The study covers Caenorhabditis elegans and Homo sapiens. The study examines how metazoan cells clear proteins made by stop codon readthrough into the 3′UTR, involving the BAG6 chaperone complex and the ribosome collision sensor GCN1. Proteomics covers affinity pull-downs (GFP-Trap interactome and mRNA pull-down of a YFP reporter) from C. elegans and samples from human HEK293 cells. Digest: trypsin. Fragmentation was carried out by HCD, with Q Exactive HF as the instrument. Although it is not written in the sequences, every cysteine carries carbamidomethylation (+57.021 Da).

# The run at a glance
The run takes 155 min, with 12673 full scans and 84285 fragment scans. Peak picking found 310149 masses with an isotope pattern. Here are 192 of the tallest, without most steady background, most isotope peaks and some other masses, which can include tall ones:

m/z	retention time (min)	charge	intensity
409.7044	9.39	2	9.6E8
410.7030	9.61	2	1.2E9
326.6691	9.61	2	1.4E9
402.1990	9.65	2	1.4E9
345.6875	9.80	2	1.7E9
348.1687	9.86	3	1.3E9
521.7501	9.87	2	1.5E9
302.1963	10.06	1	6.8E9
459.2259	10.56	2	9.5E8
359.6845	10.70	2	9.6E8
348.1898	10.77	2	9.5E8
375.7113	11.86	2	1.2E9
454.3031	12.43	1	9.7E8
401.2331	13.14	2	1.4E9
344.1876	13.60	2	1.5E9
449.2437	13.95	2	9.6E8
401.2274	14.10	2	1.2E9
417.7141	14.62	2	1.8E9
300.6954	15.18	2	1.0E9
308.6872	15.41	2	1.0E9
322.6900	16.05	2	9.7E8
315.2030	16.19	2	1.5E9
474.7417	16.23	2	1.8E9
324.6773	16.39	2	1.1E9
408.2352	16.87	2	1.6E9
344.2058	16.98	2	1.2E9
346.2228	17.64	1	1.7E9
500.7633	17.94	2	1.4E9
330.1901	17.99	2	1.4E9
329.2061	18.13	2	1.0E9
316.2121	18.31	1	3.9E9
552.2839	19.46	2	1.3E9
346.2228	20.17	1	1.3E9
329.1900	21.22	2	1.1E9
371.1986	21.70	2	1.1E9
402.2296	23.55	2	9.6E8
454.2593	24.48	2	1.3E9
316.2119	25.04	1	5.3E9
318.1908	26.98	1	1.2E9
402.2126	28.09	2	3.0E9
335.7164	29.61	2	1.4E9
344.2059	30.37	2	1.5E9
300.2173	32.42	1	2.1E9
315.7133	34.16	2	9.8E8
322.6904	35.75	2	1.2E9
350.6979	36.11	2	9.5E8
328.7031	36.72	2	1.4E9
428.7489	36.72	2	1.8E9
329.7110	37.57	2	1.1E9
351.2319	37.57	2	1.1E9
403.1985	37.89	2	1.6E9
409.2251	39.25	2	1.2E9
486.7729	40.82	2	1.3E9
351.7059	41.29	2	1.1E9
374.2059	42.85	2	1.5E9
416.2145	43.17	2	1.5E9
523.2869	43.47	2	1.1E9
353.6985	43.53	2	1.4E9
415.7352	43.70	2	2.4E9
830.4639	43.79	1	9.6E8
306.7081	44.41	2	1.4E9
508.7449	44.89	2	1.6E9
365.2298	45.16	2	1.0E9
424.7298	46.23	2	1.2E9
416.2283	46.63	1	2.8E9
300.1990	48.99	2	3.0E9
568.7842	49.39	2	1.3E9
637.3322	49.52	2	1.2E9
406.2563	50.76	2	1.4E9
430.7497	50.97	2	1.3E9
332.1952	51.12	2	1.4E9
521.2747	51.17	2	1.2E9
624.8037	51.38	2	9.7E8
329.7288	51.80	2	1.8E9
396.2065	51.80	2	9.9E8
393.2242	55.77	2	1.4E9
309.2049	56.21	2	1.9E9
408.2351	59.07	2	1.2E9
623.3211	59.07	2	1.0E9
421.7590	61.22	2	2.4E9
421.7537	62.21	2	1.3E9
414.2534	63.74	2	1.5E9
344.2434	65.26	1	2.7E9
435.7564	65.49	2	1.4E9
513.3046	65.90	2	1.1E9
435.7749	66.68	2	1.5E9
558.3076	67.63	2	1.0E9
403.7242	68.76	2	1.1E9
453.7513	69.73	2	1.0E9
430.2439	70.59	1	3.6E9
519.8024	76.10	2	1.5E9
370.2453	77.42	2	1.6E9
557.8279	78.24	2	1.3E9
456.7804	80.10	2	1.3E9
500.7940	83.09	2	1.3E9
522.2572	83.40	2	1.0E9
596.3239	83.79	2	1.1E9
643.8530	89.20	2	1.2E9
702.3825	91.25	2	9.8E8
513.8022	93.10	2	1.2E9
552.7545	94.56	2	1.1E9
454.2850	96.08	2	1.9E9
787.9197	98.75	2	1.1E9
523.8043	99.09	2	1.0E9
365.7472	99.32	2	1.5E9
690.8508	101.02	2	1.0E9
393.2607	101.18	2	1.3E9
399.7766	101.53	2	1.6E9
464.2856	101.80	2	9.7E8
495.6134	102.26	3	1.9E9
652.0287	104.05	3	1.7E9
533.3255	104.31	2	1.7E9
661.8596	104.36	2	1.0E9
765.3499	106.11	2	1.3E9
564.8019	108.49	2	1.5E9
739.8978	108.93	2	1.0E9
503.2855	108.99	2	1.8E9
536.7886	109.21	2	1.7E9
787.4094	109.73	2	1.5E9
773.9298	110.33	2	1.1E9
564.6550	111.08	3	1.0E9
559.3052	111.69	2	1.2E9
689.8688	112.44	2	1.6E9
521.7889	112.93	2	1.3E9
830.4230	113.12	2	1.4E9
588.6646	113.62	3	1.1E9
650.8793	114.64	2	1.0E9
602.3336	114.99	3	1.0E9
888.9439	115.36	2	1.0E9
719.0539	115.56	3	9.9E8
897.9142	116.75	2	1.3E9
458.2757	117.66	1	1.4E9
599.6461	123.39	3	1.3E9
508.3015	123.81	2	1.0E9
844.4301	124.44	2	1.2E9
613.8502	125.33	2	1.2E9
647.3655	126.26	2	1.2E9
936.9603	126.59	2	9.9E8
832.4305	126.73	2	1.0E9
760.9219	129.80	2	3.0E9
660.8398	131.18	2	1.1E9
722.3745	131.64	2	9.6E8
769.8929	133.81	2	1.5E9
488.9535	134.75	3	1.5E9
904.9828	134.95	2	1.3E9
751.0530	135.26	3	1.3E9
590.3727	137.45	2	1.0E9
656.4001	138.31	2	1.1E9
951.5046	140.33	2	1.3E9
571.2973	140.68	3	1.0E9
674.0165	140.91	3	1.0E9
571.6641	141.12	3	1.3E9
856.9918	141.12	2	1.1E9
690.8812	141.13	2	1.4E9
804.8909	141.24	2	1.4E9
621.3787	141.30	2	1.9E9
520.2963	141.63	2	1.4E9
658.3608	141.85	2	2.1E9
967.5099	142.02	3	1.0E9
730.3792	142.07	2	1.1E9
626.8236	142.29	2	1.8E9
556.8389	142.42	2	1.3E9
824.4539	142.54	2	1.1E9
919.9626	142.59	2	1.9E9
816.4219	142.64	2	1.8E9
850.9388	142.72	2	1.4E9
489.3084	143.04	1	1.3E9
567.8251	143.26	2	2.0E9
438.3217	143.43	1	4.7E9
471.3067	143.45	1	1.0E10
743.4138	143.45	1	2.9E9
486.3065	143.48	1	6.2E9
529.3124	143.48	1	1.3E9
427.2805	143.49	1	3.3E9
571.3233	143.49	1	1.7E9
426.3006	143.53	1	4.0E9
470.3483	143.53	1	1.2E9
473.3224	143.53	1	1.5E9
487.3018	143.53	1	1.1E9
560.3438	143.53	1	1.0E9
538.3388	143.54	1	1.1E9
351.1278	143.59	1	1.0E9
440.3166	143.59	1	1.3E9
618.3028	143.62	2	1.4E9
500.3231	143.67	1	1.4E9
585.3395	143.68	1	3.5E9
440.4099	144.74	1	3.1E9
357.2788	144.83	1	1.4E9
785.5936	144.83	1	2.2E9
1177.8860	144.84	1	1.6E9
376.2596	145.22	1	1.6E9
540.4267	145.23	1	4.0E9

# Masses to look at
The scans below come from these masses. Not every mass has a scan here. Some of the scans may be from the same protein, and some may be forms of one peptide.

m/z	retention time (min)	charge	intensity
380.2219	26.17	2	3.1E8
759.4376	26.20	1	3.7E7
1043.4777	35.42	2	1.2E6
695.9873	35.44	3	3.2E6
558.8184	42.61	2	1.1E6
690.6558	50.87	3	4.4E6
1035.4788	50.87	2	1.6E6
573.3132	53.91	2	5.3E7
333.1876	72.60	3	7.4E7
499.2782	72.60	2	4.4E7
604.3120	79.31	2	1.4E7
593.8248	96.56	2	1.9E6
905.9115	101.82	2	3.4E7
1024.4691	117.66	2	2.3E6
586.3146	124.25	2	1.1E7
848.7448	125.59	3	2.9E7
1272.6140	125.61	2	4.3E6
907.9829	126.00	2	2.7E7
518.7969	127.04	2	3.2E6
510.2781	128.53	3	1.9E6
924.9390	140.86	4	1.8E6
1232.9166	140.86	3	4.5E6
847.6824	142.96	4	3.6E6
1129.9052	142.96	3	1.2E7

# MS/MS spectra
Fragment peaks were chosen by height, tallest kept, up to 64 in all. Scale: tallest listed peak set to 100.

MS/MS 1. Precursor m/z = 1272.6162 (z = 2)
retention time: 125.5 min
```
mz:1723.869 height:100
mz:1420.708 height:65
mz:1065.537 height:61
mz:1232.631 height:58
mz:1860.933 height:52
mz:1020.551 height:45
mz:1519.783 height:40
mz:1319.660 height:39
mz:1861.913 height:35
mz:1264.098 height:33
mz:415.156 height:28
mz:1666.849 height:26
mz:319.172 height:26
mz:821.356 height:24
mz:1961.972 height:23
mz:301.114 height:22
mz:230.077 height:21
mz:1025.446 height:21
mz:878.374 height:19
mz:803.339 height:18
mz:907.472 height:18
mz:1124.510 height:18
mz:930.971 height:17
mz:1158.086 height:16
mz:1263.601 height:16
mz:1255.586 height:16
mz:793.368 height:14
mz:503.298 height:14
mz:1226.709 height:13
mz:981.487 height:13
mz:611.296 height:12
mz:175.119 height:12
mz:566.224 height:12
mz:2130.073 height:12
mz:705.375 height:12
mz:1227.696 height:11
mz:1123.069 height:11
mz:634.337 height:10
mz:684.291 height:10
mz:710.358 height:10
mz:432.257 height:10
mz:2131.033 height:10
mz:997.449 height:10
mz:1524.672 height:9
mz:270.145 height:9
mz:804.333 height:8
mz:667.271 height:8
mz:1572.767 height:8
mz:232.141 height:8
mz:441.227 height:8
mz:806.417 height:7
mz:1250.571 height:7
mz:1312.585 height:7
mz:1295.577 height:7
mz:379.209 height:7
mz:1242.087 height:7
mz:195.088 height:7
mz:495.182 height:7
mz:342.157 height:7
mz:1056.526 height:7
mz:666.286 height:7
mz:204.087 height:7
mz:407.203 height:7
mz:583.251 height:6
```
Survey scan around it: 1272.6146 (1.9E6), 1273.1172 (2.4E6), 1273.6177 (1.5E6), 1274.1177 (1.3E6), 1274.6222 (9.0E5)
Call: NDANPATHGFVTSPDITTAMAISGR (secure, 99%)
Fragment ions: y1 175.119, y2 232.141, y3 319.172, y4 432.257, y5 503.298, y6 634.337, y7 705.375, y8 806.417, y9 907.472, y10 1020.551, y12 1232.631, y13 1319.660, y14 1420.708, y15 1519.783, y16 1666.849, y17 1723.869, y18 1860.933, y18²⁺ 930.971, y19 1961.972, y19²⁺ 981.487, y21 2130.073, y21²⁺ 1065.537, y23²⁺ 1158.086, b2 230.077, b3 301.114, b4 415.156, b6 583.251, b7 684.291, b8 821.356, b9 878.374, b10 1025.446, b11 1124.510, b13 1312.585, b15 1524.672, y21-H2O²⁺ 1056.526, b5-NH3 495.182, b6-NH3 566.224, b7-H2O 666.286, b7-NH3 667.271, b8-H2O 803.339, b8-NH3 804.333, b13-NH3 1295.577, a10 997.449, p-H2O²⁺ 1263.601, p-NH3²⁺ 1264.098, int HG 195.088, int PAT 270.145, int HGF 342.157, int PATH 407.203, int HGFV 441.227, int PATHGF 611.296

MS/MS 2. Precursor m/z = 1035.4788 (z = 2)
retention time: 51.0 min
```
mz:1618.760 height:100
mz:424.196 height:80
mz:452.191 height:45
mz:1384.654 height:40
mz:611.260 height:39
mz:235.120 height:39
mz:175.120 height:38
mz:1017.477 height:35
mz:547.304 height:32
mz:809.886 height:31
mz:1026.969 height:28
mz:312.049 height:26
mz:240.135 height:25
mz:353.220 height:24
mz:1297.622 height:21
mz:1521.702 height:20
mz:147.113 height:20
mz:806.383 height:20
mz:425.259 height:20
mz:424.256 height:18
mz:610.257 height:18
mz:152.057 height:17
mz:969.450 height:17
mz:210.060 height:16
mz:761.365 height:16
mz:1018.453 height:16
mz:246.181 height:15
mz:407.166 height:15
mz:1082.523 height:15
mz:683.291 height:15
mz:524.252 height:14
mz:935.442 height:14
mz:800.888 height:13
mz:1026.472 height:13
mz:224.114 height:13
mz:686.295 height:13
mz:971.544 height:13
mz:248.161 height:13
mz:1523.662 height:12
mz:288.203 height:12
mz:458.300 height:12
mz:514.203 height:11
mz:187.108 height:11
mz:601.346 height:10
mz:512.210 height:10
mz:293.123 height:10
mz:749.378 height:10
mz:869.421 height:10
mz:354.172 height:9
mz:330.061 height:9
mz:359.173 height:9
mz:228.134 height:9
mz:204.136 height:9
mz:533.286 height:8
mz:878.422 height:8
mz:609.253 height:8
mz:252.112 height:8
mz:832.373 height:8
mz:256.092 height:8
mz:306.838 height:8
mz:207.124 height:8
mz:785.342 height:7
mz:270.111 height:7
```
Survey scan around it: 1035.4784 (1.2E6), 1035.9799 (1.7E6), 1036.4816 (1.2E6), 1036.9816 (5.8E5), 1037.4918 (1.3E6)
Call: AENHPHSSQLYGSDMQIR (secure, 99%)
Fragment ions: y1 175.120, y2 288.203, y4 547.304, y7 806.383, y8 969.450, y9 1082.523, y11 1297.622, y12 1384.654, y13 1521.702, y13²⁺ 761.365, y14 1618.760, y14²⁺ 809.886, y15²⁺ 878.422, y16²⁺ 935.442, b4 452.191, b6 686.295, b14 1523.662, y14-H2O²⁺ 800.888, y15-H2O²⁺ 869.421, a4 424.196, p-H2O²⁺ 1026.472, p-NH3²⁺ 1026.969, int HP-CO 207.124, int NH-CO 224.114, int HP 235.120, int NH 252.112

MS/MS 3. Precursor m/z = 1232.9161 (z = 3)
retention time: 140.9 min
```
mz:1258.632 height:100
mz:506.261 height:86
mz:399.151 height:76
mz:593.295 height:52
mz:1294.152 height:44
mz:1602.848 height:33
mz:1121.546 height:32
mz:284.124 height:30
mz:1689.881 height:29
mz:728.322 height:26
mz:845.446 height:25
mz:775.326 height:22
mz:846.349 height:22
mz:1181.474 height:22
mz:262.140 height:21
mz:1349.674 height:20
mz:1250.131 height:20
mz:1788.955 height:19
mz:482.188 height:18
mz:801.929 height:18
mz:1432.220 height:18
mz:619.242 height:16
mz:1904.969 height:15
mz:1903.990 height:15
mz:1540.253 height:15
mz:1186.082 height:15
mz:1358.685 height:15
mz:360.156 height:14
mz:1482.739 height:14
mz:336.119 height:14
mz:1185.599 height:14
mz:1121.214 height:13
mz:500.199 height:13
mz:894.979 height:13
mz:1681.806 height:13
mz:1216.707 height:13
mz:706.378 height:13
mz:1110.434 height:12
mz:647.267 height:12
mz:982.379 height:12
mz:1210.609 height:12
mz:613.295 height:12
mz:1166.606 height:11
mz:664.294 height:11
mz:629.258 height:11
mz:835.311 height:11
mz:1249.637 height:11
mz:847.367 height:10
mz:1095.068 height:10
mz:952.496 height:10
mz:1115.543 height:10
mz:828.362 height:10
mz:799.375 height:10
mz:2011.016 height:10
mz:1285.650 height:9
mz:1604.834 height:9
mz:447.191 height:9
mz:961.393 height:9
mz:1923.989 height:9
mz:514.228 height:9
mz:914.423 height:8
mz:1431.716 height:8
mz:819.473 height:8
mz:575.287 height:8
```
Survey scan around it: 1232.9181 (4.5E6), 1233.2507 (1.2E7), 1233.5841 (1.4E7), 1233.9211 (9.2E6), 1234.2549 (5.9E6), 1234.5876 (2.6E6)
Call: GYDPGEDTFQAPSGSGQVDVSPSSDRLQLLSPFDK (secure, 99%)
Fragment ions: y2 262.140, y4 506.261, y5 593.295, y6 706.378, y10 1216.707, y14 1602.848, y14²⁺ 801.929, y15 1689.881, y15²⁺ 845.446, y16 1788.955, y16²⁺ 894.979, y17 1903.990, y17²⁺ 952.496, y22²⁺ 1166.606, y24²⁺ 1258.632, y25²⁺ 1294.152, y27²⁺ 1431.716, y32³⁺ 1121.214, b3 336.119, b6 619.242, b8 835.311, b9 982.379, b10 1110.434, b11 1181.474, y5-H2O 575.287, y24-H2O²⁺ 1249.637, y24-NH3²⁺ 1250.131, y25-NH3²⁺ 1285.650, y26-NH3²⁺ 1349.674, int PGE 284.124, int PFD 360.156, int DPGE 399.151, int SPFD 447.191, int PGEDT 500.199, int PSGSGQ 514.228, int PGEDTF 647.267, y32³⁺ M+1 1121.546, y27²⁺ M+1 1432.220

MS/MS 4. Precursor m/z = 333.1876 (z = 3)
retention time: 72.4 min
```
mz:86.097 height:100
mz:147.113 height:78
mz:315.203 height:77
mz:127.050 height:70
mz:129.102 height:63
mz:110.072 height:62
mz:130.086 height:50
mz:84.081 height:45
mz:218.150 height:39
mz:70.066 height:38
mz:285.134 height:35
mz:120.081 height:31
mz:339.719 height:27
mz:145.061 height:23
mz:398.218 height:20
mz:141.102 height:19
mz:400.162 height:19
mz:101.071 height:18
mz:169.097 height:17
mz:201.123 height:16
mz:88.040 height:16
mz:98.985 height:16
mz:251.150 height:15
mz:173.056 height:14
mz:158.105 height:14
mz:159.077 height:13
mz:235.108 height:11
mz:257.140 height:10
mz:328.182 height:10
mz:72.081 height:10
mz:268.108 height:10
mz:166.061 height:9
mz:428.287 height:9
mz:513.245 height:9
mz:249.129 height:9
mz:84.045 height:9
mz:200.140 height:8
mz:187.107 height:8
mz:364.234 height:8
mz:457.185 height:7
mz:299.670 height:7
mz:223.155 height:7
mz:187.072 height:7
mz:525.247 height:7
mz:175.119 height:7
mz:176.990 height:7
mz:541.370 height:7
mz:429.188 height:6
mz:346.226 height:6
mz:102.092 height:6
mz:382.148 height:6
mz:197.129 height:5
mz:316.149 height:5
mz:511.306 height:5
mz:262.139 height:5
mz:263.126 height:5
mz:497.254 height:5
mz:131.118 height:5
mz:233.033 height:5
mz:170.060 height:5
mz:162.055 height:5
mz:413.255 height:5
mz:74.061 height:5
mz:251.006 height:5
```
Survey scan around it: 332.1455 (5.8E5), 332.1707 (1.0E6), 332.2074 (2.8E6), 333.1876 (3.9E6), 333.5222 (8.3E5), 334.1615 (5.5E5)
Call: GDFHLLPAK (secure, 99%)
Fragment ions: y1 147.113, y1²⁺ 74.061, y2 218.150, y3 315.203, y3²⁺ 158.105, y4 428.287, y5 541.370, y6²⁺ 339.719, y7²⁺ 413.255, b2 173.056, b4 457.185, y1-H2O 129.102, y1-NH3 130.086, y2-H2O 200.140, y2-NH3 201.123, a2 145.061, a4 429.188, int PA-CO 141.102, int PA 169.097, int HL-CO 223.155, int HL 251.150, int FH-CO 257.140, int FH 285.134, int HLL 364.234, int FHL 398.218, int DFH 400.162, int FHLL 511.306, int DFHL 513.245, P immonium 70.066, K-NH3 immonium 84.081, L/I immonium 86.097, D immonium 88.040, H immonium 110.072, F immonium 120.081

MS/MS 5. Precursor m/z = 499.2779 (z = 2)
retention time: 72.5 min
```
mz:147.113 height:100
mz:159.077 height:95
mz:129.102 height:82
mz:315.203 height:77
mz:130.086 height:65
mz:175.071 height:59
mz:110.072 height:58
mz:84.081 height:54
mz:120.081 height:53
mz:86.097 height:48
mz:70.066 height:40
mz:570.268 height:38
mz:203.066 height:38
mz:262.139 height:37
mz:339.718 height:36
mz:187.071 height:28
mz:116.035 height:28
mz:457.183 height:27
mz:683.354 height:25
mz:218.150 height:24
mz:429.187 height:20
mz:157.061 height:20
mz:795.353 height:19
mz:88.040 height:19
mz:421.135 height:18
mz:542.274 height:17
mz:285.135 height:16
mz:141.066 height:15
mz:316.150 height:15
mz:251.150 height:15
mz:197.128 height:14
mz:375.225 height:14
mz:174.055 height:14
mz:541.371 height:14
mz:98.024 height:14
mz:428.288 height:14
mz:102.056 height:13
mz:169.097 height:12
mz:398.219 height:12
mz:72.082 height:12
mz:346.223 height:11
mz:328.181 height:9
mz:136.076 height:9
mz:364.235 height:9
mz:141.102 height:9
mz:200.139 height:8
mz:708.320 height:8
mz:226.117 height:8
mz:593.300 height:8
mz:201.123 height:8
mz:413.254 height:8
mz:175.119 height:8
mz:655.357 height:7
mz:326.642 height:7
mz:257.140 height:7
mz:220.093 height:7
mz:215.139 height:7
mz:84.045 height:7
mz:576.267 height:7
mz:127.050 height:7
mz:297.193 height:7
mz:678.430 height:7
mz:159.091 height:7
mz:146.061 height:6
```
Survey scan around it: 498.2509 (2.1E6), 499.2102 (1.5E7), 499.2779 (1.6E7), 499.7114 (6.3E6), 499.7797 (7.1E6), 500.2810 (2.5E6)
Same neutral mass as scan 4, at another charge and at about the same time. The peaks in common include that scan's b4, y1, y2, y3, y4, y5, y6²⁺ and y7²⁺.
Call: GDFHLLPAK (secure, 99%)
Fragment ions: y1 147.113, y2 218.150, y3 315.203, y4 428.288, y5 541.371, y6 678.430, y6²⁺ 339.718, y7²⁺ 413.254, b4 457.183, b5 570.268, b6 683.354, y1-H2O 129.102, y1-NH3 130.086, y2-H2O 200.139, y2-NH3 201.123, y3-H2O 297.193, a4 429.187, a5 542.274, a6 655.357, int PA-CO 141.102, int PA 169.097, int HL 251.150, int FH-CO 257.140, int FH 285.135, int HLL 364.235, int FHL 398.219, P immonium 70.066, K-NH3 immonium 84.081, L/I immonium 86.097, D immonium 88.040, H immonium 110.072, F immonium 120.081

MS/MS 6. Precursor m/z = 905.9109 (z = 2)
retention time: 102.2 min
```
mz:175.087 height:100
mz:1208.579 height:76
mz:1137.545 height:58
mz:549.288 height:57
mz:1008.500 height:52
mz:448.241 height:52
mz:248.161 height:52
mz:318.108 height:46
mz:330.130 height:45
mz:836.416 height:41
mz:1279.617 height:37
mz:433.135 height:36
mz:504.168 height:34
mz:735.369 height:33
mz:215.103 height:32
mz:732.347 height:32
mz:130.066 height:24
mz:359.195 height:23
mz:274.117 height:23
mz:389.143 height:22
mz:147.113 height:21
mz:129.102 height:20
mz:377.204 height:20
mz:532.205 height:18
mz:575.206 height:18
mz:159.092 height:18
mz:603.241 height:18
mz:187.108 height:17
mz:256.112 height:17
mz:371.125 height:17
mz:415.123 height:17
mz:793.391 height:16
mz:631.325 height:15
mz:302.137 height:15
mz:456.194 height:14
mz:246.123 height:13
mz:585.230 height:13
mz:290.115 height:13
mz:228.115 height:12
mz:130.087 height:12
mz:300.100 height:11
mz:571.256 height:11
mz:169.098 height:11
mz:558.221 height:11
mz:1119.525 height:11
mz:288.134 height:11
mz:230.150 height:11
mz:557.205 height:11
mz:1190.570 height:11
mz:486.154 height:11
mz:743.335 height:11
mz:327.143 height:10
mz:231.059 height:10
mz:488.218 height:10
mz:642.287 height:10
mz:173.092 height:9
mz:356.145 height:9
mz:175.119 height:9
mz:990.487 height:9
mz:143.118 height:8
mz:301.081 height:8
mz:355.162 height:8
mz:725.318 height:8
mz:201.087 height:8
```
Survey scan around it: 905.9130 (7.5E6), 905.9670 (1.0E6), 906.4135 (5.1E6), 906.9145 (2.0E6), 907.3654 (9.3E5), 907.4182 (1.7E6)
Call: unknown

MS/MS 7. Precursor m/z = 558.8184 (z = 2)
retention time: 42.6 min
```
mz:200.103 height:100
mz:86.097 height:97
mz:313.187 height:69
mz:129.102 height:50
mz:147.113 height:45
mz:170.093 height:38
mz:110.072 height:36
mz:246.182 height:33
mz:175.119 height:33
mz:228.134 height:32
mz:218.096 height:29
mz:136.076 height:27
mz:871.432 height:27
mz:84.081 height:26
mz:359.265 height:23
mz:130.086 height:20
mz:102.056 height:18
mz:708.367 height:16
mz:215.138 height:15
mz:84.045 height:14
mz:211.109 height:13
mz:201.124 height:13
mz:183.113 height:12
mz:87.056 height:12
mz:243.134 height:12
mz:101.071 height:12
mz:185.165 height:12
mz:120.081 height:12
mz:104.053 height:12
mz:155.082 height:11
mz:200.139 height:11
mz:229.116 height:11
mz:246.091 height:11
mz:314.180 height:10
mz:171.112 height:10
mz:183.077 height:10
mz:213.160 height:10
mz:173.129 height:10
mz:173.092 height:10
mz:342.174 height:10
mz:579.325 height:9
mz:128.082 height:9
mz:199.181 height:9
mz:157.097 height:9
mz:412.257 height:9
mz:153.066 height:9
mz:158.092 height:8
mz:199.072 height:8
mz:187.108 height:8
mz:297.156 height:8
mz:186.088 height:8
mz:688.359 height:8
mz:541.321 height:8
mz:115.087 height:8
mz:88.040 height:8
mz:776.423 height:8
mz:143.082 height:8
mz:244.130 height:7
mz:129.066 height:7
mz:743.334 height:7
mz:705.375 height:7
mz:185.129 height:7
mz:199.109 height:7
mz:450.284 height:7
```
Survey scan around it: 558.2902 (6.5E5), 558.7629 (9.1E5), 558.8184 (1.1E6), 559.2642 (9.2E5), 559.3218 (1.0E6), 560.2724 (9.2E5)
Call: INLATVDDKK (probable, 90%)
Fragment ions: y1 147.113, y6 705.375, y7 776.423, b2 228.134, b4 412.257, y1-H2O 129.102, y1-NH3 130.086, y6-NH3 688.359, b2-NH3 211.109, a2 200.139, K-NH3 immonium 84.081, L/I immonium 86.097, N immonium 87.056, D immonium 88.040

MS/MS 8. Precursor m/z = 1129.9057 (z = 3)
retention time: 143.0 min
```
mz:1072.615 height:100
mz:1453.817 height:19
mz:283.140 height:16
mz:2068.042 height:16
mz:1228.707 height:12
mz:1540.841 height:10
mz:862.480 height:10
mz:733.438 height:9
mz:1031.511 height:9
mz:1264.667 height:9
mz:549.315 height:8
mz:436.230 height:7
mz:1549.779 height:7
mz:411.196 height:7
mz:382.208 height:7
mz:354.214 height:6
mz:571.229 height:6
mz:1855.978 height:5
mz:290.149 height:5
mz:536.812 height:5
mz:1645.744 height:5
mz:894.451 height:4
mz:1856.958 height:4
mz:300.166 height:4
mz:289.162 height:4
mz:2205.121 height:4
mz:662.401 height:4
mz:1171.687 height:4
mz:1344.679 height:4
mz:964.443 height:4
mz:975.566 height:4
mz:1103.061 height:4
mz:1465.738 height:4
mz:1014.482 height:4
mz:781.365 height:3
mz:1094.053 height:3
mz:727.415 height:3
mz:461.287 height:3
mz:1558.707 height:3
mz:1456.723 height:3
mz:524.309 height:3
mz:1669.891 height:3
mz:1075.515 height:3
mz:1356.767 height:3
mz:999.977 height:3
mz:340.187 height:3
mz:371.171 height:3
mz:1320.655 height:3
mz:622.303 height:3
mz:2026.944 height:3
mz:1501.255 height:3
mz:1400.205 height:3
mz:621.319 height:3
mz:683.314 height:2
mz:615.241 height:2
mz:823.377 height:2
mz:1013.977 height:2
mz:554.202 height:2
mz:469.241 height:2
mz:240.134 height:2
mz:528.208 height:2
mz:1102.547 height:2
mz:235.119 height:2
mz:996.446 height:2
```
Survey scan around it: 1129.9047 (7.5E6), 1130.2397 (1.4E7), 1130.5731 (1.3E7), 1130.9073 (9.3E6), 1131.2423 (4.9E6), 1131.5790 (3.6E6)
Call: FAAPANQCPIIHPDWESPQGVPIEAIIFGGR (secure, 99%)
Fragment ions: y3 289.162, y4 436.230, y5 549.315, y6 662.401, y7 733.438, y8 862.480, y9 975.566, y10 1072.615, y10²⁺ 536.812, y11 1171.687, y12 1228.707, y13 1356.767, y14 1453.817, y14²⁺ 727.415, y15 1540.841, y16 1669.891, y17 1855.978, y19 2068.042, y20 2205.121, y20²⁺ 1103.061, y23²⁺ 1264.667, y24²⁺ 1344.679, y26²⁺ 1465.738, y27²⁺ 1501.255, y28²⁺ 1549.779, b3 290.149, b12 1320.655, y20-H2O²⁺ 1094.053, y25-NH3²⁺ 1400.205, y26-H2O²⁺ 1456.723, b7-NH3 683.314, int HP 235.119, int AAP 240.134, int PAN 283.140, int PIE 340.187, int PQGV 382.208, int PANQ 411.196, int PIIH 461.287, int PIEAI 524.309, int PDWE 528.208, int PANQC 571.229, int PDWES 615.241

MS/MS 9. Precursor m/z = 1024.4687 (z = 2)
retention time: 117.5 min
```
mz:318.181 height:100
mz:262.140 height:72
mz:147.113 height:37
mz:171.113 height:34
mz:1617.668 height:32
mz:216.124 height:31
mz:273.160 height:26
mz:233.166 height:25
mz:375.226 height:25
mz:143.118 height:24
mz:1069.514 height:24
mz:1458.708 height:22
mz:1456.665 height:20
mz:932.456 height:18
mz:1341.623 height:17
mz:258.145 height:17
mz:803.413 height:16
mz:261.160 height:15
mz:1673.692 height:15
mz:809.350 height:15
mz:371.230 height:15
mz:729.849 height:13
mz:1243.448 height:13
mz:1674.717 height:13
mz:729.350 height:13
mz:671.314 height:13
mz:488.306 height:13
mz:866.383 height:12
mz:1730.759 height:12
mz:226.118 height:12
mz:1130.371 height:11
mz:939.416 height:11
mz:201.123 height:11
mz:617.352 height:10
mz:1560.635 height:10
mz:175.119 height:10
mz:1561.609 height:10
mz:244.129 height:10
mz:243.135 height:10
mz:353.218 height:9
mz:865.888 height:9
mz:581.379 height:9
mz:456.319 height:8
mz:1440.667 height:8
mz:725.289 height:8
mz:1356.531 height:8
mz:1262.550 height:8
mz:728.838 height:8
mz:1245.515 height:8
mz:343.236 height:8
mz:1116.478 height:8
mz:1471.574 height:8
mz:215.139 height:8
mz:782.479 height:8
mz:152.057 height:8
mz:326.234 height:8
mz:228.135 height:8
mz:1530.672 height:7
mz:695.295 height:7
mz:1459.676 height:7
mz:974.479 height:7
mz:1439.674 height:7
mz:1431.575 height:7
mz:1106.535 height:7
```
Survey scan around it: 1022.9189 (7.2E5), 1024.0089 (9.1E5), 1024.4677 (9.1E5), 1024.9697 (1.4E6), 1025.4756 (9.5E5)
Call: unassigned

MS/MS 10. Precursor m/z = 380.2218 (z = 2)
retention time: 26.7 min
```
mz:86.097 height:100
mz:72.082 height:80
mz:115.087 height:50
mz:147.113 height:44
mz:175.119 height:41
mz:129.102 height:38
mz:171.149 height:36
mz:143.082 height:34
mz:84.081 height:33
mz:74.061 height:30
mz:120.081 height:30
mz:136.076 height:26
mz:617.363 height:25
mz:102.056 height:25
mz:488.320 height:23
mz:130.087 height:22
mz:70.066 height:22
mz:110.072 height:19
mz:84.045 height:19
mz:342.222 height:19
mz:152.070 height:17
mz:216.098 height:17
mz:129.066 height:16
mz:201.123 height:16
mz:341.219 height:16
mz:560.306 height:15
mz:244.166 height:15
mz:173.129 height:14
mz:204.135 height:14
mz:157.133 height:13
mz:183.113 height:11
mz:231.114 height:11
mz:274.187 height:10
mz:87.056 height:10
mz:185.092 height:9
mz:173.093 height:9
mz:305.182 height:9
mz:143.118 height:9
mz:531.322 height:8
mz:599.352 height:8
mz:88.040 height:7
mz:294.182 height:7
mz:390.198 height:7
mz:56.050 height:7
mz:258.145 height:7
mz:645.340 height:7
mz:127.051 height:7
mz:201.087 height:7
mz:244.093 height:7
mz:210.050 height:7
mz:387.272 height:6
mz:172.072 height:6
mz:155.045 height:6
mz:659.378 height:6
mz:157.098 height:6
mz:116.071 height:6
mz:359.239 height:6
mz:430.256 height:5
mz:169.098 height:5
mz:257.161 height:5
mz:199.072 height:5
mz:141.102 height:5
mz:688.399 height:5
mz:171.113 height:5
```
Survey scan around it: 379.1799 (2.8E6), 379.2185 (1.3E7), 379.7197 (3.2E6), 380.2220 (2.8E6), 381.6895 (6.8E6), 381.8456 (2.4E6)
Call: AAETLVR (secure, 99%)
Fragment ions: y1 175.119, y2 274.187, y3 387.272, y4 488.320, y5 617.363, y6 688.399, b2 143.082, y2-NH3 257.161, y5-H2O 599.352, a2 115.087, V immonium 72.082, T immonium 74.061, E-H2O immonium 84.045, L/I immonium 86.097, E immonium 102.056

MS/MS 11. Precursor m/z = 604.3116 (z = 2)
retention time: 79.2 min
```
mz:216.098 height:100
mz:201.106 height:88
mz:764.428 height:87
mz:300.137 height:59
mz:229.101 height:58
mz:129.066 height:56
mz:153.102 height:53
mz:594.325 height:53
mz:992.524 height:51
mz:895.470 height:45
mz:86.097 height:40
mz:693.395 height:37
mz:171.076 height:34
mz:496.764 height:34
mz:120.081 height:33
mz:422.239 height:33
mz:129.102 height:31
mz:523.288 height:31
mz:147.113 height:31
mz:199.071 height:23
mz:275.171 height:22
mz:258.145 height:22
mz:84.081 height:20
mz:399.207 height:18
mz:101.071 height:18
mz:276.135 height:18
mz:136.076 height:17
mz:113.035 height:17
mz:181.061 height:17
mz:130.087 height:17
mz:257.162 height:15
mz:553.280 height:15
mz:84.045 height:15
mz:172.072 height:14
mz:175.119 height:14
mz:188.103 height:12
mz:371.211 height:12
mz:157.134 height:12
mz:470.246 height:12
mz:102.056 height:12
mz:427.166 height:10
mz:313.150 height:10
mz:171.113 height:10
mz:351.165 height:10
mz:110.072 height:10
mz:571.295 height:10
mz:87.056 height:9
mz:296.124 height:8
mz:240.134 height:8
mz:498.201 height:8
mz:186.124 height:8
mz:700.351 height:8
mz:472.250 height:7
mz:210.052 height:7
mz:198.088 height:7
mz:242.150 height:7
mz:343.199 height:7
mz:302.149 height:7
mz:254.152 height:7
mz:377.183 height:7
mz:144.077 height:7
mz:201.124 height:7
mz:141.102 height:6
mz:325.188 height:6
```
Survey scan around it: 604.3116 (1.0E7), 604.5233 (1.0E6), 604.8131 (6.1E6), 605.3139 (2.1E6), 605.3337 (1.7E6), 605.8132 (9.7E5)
Call: TNPMAVATFQK (secure, 99%)
Fragment ions: y1 147.113, y2 275.171, y3 422.239, y4 523.288, y5 594.325, y6 693.395, y7 764.428, y8 895.470, y9 992.524, y9²⁺ 496.764, b2 216.098, b3 313.150, y1-H2O 129.102, y1-NH3 130.087, y2-H2O 257.162, y2-NH3 258.145, b2-H2O 198.088, b2-NH3 199.071, b3-NH3 296.124, b4-NH3 427.166, b5-NH3 498.201, a2 188.103, int AV 171.113, int PM-CO 201.106, int PM 229.101, int AVA 242.150, int FQ 276.135, int PMA 300.137, int AVAT 343.199, int TFQ 377.183, int PMAV 399.207, int PMAVA 470.246, Q-NH3 immonium 84.045, K-NH3 immonium 84.081, N immonium 87.056, Q immonium 101.071, F immonium 120.081

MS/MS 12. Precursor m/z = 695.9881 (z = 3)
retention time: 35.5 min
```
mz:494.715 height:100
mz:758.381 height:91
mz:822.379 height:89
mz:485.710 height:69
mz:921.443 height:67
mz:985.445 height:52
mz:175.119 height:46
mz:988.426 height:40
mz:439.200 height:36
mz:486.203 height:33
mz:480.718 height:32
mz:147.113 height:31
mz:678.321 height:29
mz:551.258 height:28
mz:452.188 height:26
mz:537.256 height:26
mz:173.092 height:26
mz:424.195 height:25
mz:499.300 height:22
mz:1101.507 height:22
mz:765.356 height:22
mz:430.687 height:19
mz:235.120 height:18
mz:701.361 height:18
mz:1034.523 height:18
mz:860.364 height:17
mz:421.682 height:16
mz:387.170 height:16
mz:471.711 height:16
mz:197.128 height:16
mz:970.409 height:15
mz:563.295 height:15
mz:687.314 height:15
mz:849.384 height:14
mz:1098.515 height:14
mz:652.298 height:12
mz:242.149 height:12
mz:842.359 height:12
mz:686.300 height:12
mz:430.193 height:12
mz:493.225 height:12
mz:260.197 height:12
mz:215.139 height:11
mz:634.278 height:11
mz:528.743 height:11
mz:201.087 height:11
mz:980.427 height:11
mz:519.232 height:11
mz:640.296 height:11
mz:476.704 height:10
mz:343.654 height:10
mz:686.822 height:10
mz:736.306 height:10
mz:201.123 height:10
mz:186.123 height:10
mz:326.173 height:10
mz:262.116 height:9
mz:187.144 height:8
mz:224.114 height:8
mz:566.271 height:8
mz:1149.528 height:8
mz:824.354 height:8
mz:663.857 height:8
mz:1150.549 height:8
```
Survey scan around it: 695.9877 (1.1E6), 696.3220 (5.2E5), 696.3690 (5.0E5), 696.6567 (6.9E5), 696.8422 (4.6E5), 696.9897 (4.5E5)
Relative to scan 2, the neutral mass is about 16.00 Da heavier. Shared peaks include that scan's b4, b6 and y1. Moved by the same mass: scan 2's y4 to 563.295, y7 to 822.379, y8 to 985.445.
Call: AENHPHSSQLYGSDM[Oxidation]QIR (secure, 99%)
Fragment ions: y1 175.119, y4 563.295, y5 678.321, y6 765.356, y7 822.379, y8 985.445, y8²⁺ 493.225, b2 201.087, b4 452.188, b6 686.300, b6²⁺ 343.654, b7²⁺ 387.170, b8 860.364, b8²⁺ 430.687, b9 988.426, b9²⁺ 494.715, b10 1101.507, b10²⁺ 551.258, y4-CH4SO 499.300, y6-CH4SO 701.361, y7-CH4SO 758.381, y8-CH4SO 921.443, y9-CH4SO 1034.523, b8-H2O 842.359, b8-H2O²⁺ 421.682, b9-H2O 970.409, b9-H2O²⁺ 485.710, b9-NH3²⁺ 486.203, b12-H2O²⁺ 652.298, a2 173.092, a4 424.195, int HP 235.120, int QL 242.149

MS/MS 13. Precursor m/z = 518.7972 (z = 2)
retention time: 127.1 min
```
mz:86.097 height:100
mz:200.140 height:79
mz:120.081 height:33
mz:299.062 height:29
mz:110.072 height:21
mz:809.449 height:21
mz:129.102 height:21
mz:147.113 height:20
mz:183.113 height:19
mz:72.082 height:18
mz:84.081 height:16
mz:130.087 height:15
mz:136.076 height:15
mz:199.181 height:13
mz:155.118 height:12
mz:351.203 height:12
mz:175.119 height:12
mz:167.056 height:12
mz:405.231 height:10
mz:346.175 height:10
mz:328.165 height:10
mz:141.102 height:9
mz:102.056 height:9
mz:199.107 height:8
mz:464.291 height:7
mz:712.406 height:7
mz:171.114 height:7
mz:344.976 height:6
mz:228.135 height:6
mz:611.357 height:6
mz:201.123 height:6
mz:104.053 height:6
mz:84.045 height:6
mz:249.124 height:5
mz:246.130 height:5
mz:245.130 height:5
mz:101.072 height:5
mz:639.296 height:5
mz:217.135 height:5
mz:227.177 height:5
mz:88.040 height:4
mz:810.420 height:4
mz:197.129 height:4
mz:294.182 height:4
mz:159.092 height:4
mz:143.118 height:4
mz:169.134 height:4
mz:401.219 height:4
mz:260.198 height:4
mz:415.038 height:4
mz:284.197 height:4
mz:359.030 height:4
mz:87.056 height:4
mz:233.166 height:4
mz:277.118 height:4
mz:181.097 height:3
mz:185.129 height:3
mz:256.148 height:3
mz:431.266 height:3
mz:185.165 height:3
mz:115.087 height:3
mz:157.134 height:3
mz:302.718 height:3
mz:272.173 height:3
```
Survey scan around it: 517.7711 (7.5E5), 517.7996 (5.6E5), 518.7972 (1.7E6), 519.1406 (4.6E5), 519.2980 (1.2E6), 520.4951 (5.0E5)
Call: NIPTFIGFK (secure, 99%)
Fragment ions: y1 147.113, y2 294.182, y3 351.203, y4 464.291, y5 611.357, y6 712.406, y7 809.449, y7²⁺ 405.231, b2 228.135, y1-H2O 129.102, y1-NH3 130.087, a1 87.056, a2 200.140, int IG-CO 143.118, int IG 171.114, int PT-H2O 181.097, int PT 199.107, int TF 249.124, int PTF-H2O 328.165, int PTF 346.175, K-NH3 immonium 84.081, L/I immonium 86.097, F immonium 120.081

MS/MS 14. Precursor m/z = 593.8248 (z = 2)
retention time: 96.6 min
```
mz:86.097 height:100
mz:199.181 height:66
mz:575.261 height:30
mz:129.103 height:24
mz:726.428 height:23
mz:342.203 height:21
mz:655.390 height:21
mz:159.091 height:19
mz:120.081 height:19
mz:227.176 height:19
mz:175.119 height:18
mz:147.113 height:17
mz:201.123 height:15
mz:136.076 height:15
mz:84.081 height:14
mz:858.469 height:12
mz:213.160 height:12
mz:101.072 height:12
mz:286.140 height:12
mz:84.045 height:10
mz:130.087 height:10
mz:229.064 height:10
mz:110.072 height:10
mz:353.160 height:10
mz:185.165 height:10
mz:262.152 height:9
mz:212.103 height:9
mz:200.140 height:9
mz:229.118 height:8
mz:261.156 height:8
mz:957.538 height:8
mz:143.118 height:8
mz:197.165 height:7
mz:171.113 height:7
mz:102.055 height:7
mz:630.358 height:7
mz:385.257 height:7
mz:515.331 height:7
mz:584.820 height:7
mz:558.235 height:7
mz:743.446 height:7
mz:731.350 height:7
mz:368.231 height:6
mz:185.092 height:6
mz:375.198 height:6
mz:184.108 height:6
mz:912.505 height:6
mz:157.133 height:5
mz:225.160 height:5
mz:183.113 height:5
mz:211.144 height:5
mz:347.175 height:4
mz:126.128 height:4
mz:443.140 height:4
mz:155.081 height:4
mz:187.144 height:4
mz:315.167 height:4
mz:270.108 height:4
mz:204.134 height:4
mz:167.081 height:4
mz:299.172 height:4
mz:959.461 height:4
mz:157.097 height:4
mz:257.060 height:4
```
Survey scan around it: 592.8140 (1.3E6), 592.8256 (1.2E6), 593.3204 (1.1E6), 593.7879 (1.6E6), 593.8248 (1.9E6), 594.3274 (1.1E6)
Call: QTVDLDQVIR (secure, 99%)
Fragment ions: y1 175.119, y4 515.331, y5 630.358, y6 743.446, y7 858.469, y8 957.538, b2-H2O 212.103, a1 101.072, p-H2O²⁺ 584.820, Q-NH3 immonium 84.045, L/I immonium 86.097

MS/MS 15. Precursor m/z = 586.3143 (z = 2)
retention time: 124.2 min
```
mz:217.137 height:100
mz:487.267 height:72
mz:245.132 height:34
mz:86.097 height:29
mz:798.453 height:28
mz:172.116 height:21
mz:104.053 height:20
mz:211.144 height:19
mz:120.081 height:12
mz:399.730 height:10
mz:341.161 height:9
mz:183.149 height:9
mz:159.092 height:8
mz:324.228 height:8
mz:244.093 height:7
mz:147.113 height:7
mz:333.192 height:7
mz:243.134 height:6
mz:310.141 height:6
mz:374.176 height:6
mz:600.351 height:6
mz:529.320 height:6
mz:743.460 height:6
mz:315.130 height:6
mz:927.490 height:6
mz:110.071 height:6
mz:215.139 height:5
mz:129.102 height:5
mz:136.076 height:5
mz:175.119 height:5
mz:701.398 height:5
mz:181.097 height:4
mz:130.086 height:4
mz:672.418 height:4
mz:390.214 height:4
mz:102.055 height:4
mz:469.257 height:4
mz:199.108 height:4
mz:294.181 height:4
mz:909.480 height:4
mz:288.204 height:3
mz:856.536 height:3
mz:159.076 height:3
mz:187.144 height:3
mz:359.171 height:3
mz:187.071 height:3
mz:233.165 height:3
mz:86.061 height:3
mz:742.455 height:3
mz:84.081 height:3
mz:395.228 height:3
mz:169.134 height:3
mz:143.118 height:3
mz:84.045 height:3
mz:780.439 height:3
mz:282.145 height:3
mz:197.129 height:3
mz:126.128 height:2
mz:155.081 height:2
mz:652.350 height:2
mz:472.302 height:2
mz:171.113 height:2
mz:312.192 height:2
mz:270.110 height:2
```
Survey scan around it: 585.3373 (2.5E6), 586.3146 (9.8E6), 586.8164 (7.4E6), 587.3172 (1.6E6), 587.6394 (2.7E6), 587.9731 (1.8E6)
Call: MLEPTLPGWK (secure, 99%)
Fragment ions: y1 147.113, y2 333.192, y3 390.214, y4 487.267, y5 600.351, y6 701.398, y7 798.453, y7²⁺ 399.730, y8 927.490, b2 245.132, b3 374.176, y1-H2O 129.102, y1-NH3 130.086, y4-H2O 469.257, y7-H2O 780.439, y8-H2O 909.480, a2 217.137, int PG 155.081, int PT-CO 171.113, int PT-H2O 181.097, int LP-CO 183.149, int TL-CO 187.144, int TL-H2O 197.129, int PT 199.108, int LP 211.144, int TL 215.139, int LE 243.134, int PTL-H2O 294.181, int PTL 312.192, int PGW 341.161, int PTLPGW 652.350, E-H2O immonium 84.045, K-NH3 immonium 84.081, L/I immonium 86.097, E immonium 102.055, M immonium 104.053, W immonium 159.092

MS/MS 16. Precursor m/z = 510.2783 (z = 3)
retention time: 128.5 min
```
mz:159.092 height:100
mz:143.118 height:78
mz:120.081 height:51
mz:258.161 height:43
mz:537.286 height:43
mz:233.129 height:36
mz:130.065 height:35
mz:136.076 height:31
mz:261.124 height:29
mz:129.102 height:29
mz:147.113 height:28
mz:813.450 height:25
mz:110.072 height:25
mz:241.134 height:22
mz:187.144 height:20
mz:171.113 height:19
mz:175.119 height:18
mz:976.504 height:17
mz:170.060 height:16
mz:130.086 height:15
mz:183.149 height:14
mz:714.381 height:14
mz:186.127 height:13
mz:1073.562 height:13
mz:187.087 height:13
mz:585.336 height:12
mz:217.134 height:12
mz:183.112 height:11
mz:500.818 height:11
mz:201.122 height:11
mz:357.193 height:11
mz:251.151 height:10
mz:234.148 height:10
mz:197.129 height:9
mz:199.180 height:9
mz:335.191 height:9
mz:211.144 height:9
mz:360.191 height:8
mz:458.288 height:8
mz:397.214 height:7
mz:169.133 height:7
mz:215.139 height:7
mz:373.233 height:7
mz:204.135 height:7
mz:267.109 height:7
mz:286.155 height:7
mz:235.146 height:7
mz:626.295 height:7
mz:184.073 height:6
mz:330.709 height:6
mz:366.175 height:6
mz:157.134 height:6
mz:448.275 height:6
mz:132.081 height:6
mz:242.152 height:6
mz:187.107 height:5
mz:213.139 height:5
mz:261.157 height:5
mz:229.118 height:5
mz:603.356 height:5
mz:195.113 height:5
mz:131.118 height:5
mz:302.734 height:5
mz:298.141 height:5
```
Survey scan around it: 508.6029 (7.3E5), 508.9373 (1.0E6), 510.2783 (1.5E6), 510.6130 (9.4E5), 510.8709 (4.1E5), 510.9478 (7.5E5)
Call: GLWVPYVEHLTSK (secure, 99%)
Fragment ions: y1 147.113, y2 234.148, y3 335.191, y4 448.275, y5 585.336, y6 714.381, y7 813.450, y8 976.504, y9 1073.562, y9²⁺ 537.286, b2 171.113, b3 357.193, y1-H2O 129.102, y1-NH3 130.086, y3-H2O²⁺ 159.092, a2 143.118, int VP-CO 169.133, int LT-CO 187.144, int VP 197.129, int VE-CO 201.122, int LT 215.139, int VE 229.118, int PY-CO 233.129, int HL 251.151, int WV-CO 258.161, int PY 261.124, int EH 267.109, int WV 286.155, int VPY 360.191, int VEH 366.175, int PYVEH 626.295, H immonium 110.072, Y immonium 136.076

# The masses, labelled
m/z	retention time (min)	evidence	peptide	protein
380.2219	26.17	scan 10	AAETLVR	mcm-6
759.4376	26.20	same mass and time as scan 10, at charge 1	AAETLVR	mcm-6
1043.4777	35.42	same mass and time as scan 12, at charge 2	AENHPHSSQLYGSDM[Oxidation]QIR	Growth hormone-inducible transmembrane protein (P91373)
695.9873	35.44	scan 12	AENHPHSSQLYGSDM[Oxidation]QIR	Growth hormone-inducible transmembrane protein (P91373)
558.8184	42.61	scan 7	INLATVDDKK	dhs-22
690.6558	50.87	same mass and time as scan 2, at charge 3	AENHPHSSQLYGSDMQIR	Growth hormone-inducible transmembrane protein (P91373)
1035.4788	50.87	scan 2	AENHPHSSQLYGSDMQIR	Growth hormone-inducible transmembrane protein (P91373)
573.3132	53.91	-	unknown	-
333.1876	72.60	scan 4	GDFHLLPAK	pck-2
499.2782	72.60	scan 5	GDFHLLPAK	pck-2
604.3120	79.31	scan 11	TNPMAVATFQK	pck-2
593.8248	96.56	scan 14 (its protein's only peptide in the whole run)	QTVDLDQVIR	skpo-3 (rests on one peptide)
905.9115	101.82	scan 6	unknown	-
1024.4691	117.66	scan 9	unknown	-
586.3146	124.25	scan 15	MLEPTLPGWK	pck-2
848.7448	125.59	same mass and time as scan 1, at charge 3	NDANPATHGFVTSPDITTAMAISGR	aco-2
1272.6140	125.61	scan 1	NDANPATHGFVTSPDITTAMAISGR	aco-2
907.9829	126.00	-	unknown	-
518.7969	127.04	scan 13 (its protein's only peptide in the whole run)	NIPTFIGFK	trm-2a (rests on one peptide)
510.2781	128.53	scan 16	GLWVPYVEHLTSK	mon-2
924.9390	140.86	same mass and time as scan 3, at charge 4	GYDPGEDTFQAPSGSGQVDVSPSSDRLQLLSPFDK	aco-2
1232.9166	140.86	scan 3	GYDPGEDTFQAPSGSGQVDVSPSSDRLQLLSPFDK	aco-2
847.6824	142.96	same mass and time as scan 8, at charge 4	FAAPANQCPIIHPDWESPQGVPIEAIIFGGR	pck-2
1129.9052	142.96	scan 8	FAAPANQCPIIHPDWESPQGVPIEAIIFGGR	pck-2

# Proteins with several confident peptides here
- Scans 1 and 3: 2 peptides of Probable aconitate hydratase, mitochondrial (aco-2, P34455). These scans cover residues 477-501 and 533-567 of its 777 residues.
- Scans 4, 5, 8, 11 and 15: 4 peptides of Phosphoenolpyruvate carboxykinase [GTP] (pck-2, O02286). These scans cover residues 48-56, 326-335, 374-384 and 438-468 of its 654 residues.